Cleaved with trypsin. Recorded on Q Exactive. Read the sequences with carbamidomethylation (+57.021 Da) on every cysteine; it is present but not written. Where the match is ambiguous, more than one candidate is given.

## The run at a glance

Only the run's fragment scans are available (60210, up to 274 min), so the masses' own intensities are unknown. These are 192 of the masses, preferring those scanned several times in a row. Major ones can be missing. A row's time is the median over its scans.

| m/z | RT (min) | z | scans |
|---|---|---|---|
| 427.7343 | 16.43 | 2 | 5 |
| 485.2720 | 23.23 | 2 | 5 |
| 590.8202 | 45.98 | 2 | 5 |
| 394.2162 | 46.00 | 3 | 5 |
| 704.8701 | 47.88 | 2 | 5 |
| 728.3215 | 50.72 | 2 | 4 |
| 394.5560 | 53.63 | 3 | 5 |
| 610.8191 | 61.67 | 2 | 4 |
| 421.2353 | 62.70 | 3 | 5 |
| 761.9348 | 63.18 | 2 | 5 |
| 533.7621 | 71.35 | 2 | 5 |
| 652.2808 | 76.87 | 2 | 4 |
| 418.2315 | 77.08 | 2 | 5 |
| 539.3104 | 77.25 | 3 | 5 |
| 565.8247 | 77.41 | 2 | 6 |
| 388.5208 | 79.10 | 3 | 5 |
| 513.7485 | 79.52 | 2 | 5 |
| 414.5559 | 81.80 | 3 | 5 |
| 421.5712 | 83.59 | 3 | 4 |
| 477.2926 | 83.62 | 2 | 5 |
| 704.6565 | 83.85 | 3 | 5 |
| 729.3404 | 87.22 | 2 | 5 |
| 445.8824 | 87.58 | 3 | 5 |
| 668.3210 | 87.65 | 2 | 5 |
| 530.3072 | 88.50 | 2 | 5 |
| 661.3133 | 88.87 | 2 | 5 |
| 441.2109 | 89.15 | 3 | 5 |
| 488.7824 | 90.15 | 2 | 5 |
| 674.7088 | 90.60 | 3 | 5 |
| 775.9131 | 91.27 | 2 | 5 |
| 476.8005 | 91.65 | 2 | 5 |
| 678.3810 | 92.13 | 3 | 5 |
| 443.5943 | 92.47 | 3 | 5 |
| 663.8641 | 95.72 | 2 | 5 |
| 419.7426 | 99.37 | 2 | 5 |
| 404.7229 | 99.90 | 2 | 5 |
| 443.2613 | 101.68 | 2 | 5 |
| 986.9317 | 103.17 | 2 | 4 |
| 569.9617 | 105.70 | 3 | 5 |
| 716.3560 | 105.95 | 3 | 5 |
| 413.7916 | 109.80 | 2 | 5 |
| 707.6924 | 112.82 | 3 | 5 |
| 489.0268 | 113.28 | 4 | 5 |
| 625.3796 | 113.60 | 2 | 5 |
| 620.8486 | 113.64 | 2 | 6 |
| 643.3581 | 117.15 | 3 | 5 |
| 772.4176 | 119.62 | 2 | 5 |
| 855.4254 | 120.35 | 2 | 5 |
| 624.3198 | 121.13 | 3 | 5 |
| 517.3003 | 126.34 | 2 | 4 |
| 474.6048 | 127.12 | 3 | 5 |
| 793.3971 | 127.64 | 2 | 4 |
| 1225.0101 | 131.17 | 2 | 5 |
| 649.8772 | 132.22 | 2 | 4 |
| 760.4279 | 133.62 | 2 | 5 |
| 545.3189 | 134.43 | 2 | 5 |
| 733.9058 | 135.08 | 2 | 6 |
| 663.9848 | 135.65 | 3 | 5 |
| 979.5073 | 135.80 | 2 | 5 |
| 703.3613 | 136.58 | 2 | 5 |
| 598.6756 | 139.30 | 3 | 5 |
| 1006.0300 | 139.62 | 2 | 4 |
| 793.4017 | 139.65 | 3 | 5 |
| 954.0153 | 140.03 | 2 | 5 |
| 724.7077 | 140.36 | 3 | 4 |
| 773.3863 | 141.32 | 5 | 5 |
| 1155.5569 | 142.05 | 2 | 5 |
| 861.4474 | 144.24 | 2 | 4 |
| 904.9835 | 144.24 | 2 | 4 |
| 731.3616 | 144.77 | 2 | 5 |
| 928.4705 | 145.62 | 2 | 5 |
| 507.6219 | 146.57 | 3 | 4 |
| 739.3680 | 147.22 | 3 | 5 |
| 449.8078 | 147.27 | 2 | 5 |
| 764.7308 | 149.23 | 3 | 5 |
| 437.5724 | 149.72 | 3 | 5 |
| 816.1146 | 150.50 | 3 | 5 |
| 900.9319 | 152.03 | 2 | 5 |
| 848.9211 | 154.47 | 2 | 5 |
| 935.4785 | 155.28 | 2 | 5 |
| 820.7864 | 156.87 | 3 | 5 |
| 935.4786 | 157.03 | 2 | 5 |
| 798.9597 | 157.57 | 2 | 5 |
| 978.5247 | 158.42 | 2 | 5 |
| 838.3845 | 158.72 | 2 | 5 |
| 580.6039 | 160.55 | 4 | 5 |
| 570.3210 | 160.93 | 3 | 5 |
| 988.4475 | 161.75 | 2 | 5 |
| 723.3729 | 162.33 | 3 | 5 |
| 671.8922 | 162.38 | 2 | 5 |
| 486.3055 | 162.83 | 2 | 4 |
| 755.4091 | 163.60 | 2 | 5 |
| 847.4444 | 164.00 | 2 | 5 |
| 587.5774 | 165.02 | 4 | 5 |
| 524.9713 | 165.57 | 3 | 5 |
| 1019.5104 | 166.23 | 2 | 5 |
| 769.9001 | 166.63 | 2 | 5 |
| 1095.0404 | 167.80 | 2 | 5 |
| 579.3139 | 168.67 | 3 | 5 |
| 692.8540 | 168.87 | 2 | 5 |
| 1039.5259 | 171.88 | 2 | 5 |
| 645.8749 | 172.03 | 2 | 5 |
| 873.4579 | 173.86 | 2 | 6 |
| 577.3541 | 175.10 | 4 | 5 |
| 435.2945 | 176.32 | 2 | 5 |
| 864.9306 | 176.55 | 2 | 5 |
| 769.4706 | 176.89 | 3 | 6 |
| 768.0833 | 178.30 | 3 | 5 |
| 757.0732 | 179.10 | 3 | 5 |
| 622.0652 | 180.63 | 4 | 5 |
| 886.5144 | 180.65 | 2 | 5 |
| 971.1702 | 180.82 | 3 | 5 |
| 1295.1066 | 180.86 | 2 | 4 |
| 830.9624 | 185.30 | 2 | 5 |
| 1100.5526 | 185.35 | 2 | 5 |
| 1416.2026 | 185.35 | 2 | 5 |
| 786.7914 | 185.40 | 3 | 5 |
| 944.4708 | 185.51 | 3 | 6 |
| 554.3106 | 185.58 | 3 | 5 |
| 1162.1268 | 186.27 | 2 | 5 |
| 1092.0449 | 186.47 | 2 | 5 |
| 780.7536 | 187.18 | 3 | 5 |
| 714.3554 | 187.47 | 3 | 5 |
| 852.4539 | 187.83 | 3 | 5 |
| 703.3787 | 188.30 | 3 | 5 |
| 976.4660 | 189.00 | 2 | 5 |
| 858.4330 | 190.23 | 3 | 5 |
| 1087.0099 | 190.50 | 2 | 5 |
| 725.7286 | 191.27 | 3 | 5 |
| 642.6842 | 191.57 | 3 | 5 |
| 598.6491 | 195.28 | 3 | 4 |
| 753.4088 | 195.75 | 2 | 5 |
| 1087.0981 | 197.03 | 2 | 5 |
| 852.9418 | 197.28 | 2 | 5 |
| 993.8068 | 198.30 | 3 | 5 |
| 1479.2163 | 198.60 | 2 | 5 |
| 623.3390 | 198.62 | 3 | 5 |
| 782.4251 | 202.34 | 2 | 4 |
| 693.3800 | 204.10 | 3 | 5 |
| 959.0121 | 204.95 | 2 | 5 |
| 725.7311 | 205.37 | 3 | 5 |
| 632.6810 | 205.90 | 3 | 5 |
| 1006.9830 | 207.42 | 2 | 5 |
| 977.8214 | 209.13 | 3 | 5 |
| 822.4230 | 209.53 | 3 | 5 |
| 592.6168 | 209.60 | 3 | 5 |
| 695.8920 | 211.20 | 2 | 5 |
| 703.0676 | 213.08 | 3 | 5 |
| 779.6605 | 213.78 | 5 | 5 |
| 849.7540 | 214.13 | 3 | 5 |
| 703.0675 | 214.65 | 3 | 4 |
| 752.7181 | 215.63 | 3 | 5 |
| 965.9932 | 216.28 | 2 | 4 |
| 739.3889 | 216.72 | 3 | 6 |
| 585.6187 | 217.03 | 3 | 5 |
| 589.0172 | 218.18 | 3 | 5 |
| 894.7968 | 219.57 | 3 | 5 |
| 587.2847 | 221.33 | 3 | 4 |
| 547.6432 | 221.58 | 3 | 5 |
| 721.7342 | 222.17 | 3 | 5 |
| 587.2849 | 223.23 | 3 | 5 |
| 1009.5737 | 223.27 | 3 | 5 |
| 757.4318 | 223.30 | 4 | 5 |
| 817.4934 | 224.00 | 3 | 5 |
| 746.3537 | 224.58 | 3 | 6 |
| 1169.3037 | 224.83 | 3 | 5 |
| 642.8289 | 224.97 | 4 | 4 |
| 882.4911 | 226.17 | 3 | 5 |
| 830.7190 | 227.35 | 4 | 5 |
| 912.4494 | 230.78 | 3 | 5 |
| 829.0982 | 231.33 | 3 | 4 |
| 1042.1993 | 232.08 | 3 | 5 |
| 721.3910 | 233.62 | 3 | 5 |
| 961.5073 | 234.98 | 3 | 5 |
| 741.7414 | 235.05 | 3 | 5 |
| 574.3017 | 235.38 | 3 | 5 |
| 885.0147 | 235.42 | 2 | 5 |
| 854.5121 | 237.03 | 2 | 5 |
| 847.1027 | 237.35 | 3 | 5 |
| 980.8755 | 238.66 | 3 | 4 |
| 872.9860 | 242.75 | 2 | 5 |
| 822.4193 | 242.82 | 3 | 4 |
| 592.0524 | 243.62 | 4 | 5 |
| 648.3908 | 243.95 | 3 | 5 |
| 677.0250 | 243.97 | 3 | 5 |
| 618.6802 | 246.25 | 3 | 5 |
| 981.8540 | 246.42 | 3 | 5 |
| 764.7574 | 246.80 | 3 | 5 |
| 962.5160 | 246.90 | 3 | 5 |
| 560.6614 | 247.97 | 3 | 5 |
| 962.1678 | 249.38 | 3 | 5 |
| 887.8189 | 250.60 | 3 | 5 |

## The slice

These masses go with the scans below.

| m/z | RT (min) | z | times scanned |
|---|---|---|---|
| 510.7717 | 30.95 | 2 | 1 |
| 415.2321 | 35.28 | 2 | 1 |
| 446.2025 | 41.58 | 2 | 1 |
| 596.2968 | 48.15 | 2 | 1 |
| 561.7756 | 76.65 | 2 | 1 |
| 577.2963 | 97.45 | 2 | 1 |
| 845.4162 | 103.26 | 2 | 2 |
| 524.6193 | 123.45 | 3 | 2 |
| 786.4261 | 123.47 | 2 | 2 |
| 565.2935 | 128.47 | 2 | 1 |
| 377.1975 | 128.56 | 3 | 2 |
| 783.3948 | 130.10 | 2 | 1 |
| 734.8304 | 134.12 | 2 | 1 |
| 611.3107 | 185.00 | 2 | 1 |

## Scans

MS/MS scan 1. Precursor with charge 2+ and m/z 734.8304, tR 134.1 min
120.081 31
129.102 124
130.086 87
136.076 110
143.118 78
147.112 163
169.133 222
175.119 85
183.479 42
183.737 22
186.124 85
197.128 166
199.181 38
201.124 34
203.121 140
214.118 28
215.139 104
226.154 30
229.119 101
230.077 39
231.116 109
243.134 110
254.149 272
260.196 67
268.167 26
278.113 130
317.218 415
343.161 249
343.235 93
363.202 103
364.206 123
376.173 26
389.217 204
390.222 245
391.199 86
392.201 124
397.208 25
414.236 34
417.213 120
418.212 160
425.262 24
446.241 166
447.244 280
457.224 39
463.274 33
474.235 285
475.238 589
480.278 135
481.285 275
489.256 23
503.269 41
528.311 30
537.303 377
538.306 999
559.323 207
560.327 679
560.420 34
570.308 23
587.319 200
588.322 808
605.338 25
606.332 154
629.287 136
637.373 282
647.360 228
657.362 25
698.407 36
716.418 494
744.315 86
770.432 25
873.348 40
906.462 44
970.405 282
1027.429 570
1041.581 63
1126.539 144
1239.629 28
Peptide matches:
  LDNVGPEDFFCR	0.90
Labelled peaks: 120.081 (imm(F)), 175.119 (y1), 201.124 (a2), 229.119 (b2), 343.161 (b3), 629.287 (y4), 744.315 (y5), 873.348 (y6), 970.405 (y7), 1027.429 (y8)

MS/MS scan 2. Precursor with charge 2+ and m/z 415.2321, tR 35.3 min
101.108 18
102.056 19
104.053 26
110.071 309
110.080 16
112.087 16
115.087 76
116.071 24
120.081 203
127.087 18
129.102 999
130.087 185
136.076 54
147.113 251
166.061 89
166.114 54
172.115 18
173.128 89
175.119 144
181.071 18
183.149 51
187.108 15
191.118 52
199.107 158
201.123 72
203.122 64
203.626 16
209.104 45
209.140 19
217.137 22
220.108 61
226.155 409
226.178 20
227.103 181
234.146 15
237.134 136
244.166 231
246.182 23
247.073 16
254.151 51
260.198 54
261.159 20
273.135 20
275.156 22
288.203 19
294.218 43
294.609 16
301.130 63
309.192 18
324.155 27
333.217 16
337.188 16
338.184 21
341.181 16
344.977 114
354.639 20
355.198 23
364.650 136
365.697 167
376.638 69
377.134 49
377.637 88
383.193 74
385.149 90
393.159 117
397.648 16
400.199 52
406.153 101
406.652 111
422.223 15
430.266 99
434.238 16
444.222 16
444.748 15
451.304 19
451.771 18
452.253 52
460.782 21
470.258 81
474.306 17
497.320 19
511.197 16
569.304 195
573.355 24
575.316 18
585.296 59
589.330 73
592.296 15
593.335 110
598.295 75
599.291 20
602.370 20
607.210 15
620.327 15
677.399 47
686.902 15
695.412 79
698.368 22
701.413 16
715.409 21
Peptide matches:
  VHYPSVK	0.98
Labelled peaks: 101.108 (imm(K)), 110.071 (imm(H)), 129.102 (y1-H2O), 130.087 (y1-NH3), 136.076 (imm(Y)), 147.113 (y1), 209.140 (a2), 237.134 (b2), 246.182 (y2), 333.217 (y3), 365.697 (y6++), 400.199 (b3), 430.266 (y4), 575.316 (y5-H2O), 593.335 (y5)

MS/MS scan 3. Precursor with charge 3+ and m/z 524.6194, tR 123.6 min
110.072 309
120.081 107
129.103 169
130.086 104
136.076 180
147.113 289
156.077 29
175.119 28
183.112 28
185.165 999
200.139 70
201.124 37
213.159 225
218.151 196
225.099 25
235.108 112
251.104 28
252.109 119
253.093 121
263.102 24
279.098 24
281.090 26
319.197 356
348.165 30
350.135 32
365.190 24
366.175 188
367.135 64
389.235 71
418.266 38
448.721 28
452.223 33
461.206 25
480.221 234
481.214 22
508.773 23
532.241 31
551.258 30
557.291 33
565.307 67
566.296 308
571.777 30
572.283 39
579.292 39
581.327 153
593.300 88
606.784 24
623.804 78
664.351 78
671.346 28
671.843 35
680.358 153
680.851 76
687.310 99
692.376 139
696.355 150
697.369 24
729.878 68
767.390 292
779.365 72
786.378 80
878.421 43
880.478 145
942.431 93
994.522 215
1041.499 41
Peptide matches:
  LVLDHNIADYVTAK	0.99
Labelled peaks: 110.072 (imm(H)), 129.103 (y1-H2O), 130.086 (y1-NH3), 136.076 (imm(Y)), 147.113 (y1), 185.165 (a2), 200.139 (y2-H2O), 201.124 (y2-NH3), 213.159 (b2), 218.151 (y2), 225.099 (int(DH-CO)), 251.104 (int(DY-CO)), 252.109 (int(HN)), 253.093 (int(DH)), 279.098 (int(DY)), 319.197 (y3), 350.135 (int(ADY)), 366.175 (int(LDH)), 367.135 (int(DHN)), 418.266 (y4), 480.221 (int(LDHN)), 557.291 (y10-H2O++), 566.296 (y10++), 581.327 (y5), 623.804 (y11++), 671.346 (y12-H2O++), 671.843 (y12-NH3++), 680.358 (y12++), 692.376 (b6), 696.355 (y6), 729.878 (y13++), 767.390 (y7), 880.478 (y8), 994.522 (y9)

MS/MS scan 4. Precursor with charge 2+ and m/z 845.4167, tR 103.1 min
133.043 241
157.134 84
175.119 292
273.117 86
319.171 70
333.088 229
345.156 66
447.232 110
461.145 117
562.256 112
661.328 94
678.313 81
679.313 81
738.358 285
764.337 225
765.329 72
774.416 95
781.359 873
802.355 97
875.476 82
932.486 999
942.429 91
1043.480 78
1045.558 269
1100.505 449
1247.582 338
Peptide matches:
  AICGDQIGTLVDQSGR	0.99
Labelled peaks: 133.043 (imm(C(cam))), 157.134 (a2), 175.119 (y1), 273.117 (int(QSG)), 319.171 (y3), 333.088 (int(CGD)), 345.156 (b3), 447.232 (y4), 461.145 (int(CGDQ)), 562.256 (y5), 661.328 (y6), 774.416 (y7), 932.486 (y9), 1045.558 (y10)

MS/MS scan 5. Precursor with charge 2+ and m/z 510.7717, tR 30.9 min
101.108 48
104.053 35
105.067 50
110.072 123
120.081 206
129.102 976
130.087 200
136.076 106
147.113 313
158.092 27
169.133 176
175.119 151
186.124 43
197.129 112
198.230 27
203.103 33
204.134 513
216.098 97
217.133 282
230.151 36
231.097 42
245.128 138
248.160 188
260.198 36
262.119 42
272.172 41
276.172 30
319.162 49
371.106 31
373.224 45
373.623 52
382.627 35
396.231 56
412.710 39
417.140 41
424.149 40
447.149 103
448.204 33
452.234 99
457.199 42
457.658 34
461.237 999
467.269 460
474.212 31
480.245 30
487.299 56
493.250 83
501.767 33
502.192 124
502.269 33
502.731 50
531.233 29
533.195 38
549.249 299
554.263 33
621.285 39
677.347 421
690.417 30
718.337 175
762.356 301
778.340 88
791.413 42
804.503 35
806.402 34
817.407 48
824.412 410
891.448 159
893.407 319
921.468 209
Peptide matches:
  VPFKTEDGK	0.99
Labelled peaks: 101.108 (imm(K)), 120.081 (imm(F)), 129.102 (y1-H2O), 130.087 (y1-NH3), 147.113 (y1), 169.133 (a2), 186.124 (y2-H2O), 197.129 (b2), 203.103 (int(TE-CO)), 204.134 (y2), 217.133 (int(PF-CO)), 230.151 (int(KT)), 231.097 (int(TE)), 245.128 (int(PF)), 276.172 (int(FK)), 319.162 (y3), 373.224 (int(PFK)), 412.710 (y7++), 448.204 (y4), 452.234 (y8-H2O++), 461.237 (y8++), 501.767 (p-H2O++), 502.269 (p-H2O++ isotope), 549.249 (y5), 677.347 (y6), 718.337 (int(PFKTED)), 806.402 (y7-H2O), 817.407 (b7), 824.412 (y7), 921.468 (y8)

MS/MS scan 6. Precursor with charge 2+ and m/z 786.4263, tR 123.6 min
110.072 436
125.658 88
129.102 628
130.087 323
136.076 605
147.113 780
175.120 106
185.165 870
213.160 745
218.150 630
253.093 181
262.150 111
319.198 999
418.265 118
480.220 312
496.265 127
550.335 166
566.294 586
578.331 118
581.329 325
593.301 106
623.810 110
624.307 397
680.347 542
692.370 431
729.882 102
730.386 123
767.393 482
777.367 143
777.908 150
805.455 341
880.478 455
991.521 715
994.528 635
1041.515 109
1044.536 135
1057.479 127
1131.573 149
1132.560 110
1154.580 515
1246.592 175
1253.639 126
Same neutral mass as scan 3, at another charge and at about the same time. Recurring here: scan 3's y5, y7, y8, y9, y10++, y11++, y12++ and y13++.
Peptide matches:
  LVLDHNIADYVTAK	0.99
Labelled peaks: 110.072 (imm(H)), 129.102 (y1-H2O), 130.087 (y1-NH3), 136.076 (imm(Y)), 147.113 (y1), 185.165 (a2), 213.160 (b2), 218.150 (y2), 253.093 (int(DH)), 319.198 (y3), 418.265 (y4), 480.220 (int(LDHN)), 496.265 (b9++), 550.335 (a5), 566.294 (y10++), 578.331 (b5), 581.329 (y5), 623.810 (y11++), 680.347 (y12++), 692.370 (b6), 729.882 (y13++), 730.386 (y13++ isotope), 767.393 (y7), 777.908 (p-NH3++), 805.455 (b7), 880.478 (y8), 991.521 (b9), 994.528 (y9), 1131.573 (y10), 1154.580 (b10), 1253.639 (b11)

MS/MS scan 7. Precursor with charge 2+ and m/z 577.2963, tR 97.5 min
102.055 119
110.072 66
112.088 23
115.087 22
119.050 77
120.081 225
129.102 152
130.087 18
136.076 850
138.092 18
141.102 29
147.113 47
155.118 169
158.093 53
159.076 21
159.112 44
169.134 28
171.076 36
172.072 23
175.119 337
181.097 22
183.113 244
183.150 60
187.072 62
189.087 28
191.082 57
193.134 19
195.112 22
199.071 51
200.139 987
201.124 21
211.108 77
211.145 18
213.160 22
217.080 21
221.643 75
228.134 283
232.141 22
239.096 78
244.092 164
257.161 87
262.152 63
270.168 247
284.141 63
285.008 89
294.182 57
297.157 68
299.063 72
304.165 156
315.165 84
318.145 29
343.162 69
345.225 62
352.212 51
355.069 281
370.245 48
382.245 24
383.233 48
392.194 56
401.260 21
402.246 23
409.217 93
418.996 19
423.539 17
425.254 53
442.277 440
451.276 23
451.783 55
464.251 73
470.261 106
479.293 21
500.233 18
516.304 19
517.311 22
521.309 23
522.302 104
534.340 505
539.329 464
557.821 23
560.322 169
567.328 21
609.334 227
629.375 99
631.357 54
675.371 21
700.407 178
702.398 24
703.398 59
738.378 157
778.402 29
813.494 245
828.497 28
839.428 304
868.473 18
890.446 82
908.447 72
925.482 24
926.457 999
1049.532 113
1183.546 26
Peptide matches:
  NLSTESIFSR	0.99
Labelled peaks: 102.055 (imm(E)), 112.088 (imm(R-NH3)), 120.081 (imm(F)), 158.093 (y1-NH3), 175.119 (y1), 200.139 (a2), 211.108 (b2-NH3), 228.134 (b2), 262.152 (y2), 297.157 (b3-H2O), 315.165 (b3), 392.194 (y3-NH3), 409.217 (y3), 522.302 (y4), 609.334 (y5), 738.378 (y6), 839.428 (y7), 908.447 (y8-H2O), 926.457 (y8)

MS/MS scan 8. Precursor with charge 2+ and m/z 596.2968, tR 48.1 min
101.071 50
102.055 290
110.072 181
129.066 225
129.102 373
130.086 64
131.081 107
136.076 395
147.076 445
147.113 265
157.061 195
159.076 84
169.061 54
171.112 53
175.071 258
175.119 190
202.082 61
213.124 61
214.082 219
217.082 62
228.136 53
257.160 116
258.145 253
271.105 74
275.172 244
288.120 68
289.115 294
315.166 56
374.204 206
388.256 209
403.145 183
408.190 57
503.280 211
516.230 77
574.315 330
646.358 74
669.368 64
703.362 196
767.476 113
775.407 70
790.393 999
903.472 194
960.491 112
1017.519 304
Peptide matches:
  KEGSSEGEIAGK	0.99
Labelled peaks: 102.055 (imm(E)), 129.102 (y1-H2O), 130.086 (y1-NH3), 147.113 (y1), 257.160 (y3-H2O), 258.145 (b2), 275.172 (y3), 315.166 (b3), 388.256 (y4), 403.145 (int(SEGE)), 574.315 (y6), 703.362 (y7), 790.393 (y8)

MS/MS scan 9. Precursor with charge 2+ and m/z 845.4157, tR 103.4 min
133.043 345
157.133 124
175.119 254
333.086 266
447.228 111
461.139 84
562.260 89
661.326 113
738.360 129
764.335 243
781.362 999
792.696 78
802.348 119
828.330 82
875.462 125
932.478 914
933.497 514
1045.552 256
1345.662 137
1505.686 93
The same precursor as scan 4 and at about the same time. Recurring here: scan 4's y1, y4, y5, y6, y9 and y10.
Peptide matches:
  AICGDQIGTLVDQSGR	0.99
Labelled peaks: 133.043 (imm(C(cam))), 157.133 (a2), 175.119 (y1), 333.086 (int(CGD)), 447.228 (y4), 562.260 (y5), 661.326 (y6), 875.462 (y8), 932.478 (y9), 1045.552 (y10), 1345.662 (y13), 1505.686 (y14)

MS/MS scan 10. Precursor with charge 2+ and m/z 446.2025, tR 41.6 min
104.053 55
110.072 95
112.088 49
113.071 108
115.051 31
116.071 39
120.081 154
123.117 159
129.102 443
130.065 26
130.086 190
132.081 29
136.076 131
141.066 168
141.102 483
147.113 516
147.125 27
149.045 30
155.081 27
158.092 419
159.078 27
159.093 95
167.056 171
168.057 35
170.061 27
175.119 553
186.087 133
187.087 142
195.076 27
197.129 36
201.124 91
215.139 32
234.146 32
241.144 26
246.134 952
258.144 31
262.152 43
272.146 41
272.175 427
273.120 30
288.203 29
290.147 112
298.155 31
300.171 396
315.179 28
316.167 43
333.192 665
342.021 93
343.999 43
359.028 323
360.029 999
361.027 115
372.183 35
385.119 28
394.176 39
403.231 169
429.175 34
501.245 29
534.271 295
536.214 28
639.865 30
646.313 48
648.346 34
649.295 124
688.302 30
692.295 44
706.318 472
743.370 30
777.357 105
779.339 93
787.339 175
Peptide matches:
  NAGDMLDR	0.99
Labelled peaks: 104.053 (imm(M)), 112.088 (imm(R-NH3)), 158.092 (a2), 175.119 (y1), 186.087 (b2), 273.120 (y2-NH3), 290.147 (y2), 403.231 (y3), 534.271 (y4), 649.295 (y5), 688.302 (y6-H2O), 706.318 (y6), 777.357 (y7)

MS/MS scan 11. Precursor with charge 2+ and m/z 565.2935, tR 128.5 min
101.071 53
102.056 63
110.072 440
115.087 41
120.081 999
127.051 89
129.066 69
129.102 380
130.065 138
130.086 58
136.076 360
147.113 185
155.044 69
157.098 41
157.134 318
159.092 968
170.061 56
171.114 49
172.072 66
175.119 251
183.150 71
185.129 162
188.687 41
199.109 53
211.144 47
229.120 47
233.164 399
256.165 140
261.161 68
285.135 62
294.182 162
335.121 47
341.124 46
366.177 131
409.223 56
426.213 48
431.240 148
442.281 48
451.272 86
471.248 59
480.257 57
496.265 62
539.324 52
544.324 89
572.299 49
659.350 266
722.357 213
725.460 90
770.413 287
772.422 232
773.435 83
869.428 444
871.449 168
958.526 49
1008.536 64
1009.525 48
Peptide matches:
  GNWLDLHFK	0.99
Labelled peaks: 110.072 (imm(H)), 120.081 (imm(F)), 129.102 (y1-H2O), 130.086 (y1-NH3), 147.113 (y1), 155.044 (b2-NH3), 159.092 (imm(W)), 172.072 (b2), 229.120 (int(LD)), 285.135 (int(HF)), 294.182 (y2), 341.124 (b3-NH3), 366.177 (int(DLH)), 431.240 (y3), 471.248 (y7-NH3++), 544.324 (y4), 659.350 (y5)

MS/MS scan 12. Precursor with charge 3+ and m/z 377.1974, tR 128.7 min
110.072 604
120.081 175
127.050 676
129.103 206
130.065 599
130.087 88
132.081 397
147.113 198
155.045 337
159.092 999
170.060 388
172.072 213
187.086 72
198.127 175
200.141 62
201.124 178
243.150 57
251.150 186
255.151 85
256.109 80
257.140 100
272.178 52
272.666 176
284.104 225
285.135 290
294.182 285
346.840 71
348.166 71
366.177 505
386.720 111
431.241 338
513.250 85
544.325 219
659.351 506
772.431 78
Same neutral mass as scan 11, at another charge and at about the same time. Shared peaks include that scan's b2, y1, y2, y3, y4 and y5.
Peptide matches:
  GNWLDLHFK	0.99
Labelled peaks: 110.072 (imm(H)), 120.081 (imm(F)), 129.103 (y1-H2O), 130.087 (y1-NH3), 147.113 (y1), 155.045 (b2-NH3), 159.092 (imm(W)), 172.072 (b2), 251.150 (int(LH)), 257.140 (int(HF-CO)), 272.666 (y4++), 285.135 (int(HF)), 294.182 (y2), 366.177 (int(DLH)), 386.720 (y6++), 431.241 (y3), 544.325 (y4), 659.351 (y5), 772.431 (y6)

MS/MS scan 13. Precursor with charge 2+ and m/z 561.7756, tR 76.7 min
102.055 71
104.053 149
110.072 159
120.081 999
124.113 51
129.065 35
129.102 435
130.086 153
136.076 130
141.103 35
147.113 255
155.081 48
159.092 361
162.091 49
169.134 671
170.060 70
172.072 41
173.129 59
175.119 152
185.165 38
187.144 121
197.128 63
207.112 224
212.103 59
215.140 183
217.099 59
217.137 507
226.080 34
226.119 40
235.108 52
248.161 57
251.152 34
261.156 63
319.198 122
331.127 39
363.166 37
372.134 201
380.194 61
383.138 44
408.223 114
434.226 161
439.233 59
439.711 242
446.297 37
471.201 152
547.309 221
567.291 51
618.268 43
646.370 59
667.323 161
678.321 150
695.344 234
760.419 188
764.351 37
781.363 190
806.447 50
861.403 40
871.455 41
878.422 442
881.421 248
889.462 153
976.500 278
Peptide matches:
  IMPNCVFNK	0.90
Labelled peaks: 104.053 (imm(M)), 120.081 (imm(F)), 129.102 (y1-H2O), 130.086 (y1-NH3), 147.113 (y1), 217.137 (a2), 261.156 (y2), 372.134 (int(PNC)), 408.223 (y3), 439.711 (y7++), 471.201 (int(PNCV)), 618.268 (int(PNCVF)), 667.323 (y5), 764.351 (y6-NH3), 781.363 (y6), 861.403 (y7-NH3), 878.422 (y7)

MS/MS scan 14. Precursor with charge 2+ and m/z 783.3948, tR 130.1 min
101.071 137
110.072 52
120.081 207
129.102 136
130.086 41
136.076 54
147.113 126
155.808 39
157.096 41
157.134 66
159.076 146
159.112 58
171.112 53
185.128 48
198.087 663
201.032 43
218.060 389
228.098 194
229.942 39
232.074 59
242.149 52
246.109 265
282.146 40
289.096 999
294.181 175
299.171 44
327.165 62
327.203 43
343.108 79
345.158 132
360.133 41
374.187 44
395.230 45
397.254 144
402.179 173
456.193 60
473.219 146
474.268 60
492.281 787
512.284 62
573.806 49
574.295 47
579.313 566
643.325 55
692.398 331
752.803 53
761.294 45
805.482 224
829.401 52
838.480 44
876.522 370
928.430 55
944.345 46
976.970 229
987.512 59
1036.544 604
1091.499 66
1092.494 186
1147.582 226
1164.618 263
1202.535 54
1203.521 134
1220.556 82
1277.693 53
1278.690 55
Peptide matches:
  GCALQCAILSPTFK	0.99
Labelled peaks: 101.071 (imm(Q)), 120.081 (imm(F)), 129.102 (y1-H2O), 130.086 (y1-NH3), 147.113 (y1), 157.134 (int(AL-CO)), 185.128 (int(AL)), 218.060 (b2), 232.074 (int(CA)), 242.149 (int(LQ)), 289.096 (b3), 294.181 (y2), 345.158 (int(CAL)), 360.133 (int(QCA)), 374.187 (a4), 395.230 (y3), 402.179 (b4), 473.219 (int(CALQ)), 474.268 (y4-H2O), 492.281 (y4), 573.806 (y10-H2O++), 574.295 (y10-NH3++), 579.313 (y5), 692.398 (y6), 805.482 (y7), 876.522 (y8), 1036.544 (y9), 1147.582 (y10-NH3), 1164.618 (y10), 1277.693 (y11), 1278.690 (y11 isotope)

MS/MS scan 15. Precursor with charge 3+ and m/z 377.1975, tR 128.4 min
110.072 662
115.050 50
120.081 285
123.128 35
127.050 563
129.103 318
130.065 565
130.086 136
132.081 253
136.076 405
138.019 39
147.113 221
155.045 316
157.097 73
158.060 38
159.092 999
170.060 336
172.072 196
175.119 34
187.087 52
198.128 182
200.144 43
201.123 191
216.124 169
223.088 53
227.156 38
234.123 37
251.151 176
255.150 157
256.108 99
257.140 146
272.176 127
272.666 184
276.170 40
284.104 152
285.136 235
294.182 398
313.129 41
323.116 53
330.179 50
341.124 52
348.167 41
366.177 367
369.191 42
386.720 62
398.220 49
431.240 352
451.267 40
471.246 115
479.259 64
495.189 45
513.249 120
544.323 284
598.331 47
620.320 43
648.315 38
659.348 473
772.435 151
The same precursor as scan 12 and at about the same time. The peaks in common include that scan's y1, y2, y3, y4, y4++, y5, y6 and y6++.
Peptide matches:
  GNWLDLHFK	0.99
Labelled peaks: 110.072 (imm(H)), 120.081 (imm(F)), 129.103 (y1-H2O), 130.086 (y1-NH3), 147.113 (y1), 155.045 (b2-NH3), 159.092 (imm(W)), 172.072 (b2), 216.124 (y3++), 251.151 (int(LH)), 257.140 (int(HF-CO)), 272.666 (y4++), 276.170 (y2-H2O), 285.136 (int(HF)), 294.182 (y2), 330.179 (y5++), 341.124 (b3-NH3), 366.177 (int(DLH)), 386.720 (y6++), 398.220 (int(LHF)), 431.240 (y3), 471.246 (y7-NH3++), 479.259 (int(LDLH)), 513.249 (int(DLHF)), 544.323 (y4), 659.348 (y5), 772.435 (y6)

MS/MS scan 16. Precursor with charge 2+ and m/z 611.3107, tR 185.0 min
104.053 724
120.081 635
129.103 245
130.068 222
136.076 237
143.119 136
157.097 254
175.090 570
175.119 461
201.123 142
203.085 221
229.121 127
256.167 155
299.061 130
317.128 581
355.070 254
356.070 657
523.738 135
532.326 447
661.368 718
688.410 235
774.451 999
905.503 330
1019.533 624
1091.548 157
Peptide matches:
  MANMLEILMR	0.99
Labelled peaks: 104.053 (imm(M)), 175.090 (a2), 175.119 (y1), 203.085 (b2), 317.128 (b3), 532.326 (y4), 661.368 (y5), 774.451 (y6), 905.503 (y7), 1019.533 (y8)

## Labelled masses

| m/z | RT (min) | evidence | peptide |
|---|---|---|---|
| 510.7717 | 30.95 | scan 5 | VPFKTEDGK |
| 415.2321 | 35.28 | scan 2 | VHYPSVK |
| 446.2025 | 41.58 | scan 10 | NAGDMLDR |
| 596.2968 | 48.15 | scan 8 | KEGSSEGEIAGK |
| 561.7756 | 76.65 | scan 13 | IMPNCVFNK |
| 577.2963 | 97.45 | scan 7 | NLSTESIFSR |
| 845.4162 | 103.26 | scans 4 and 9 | AICGDQIGTLVDQSGR |
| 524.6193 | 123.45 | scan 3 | LVLDHNIADYVTAK |
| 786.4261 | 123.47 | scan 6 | LVLDHNIADYVTAK |
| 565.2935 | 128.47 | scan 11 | GNWLDLHFK |
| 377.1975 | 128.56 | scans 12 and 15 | GNWLDLHFK |
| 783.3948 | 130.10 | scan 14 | GCALQCAILSPTFK |
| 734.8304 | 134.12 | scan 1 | LDNVGPEDFFCR |
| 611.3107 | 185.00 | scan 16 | MANMLEILMR |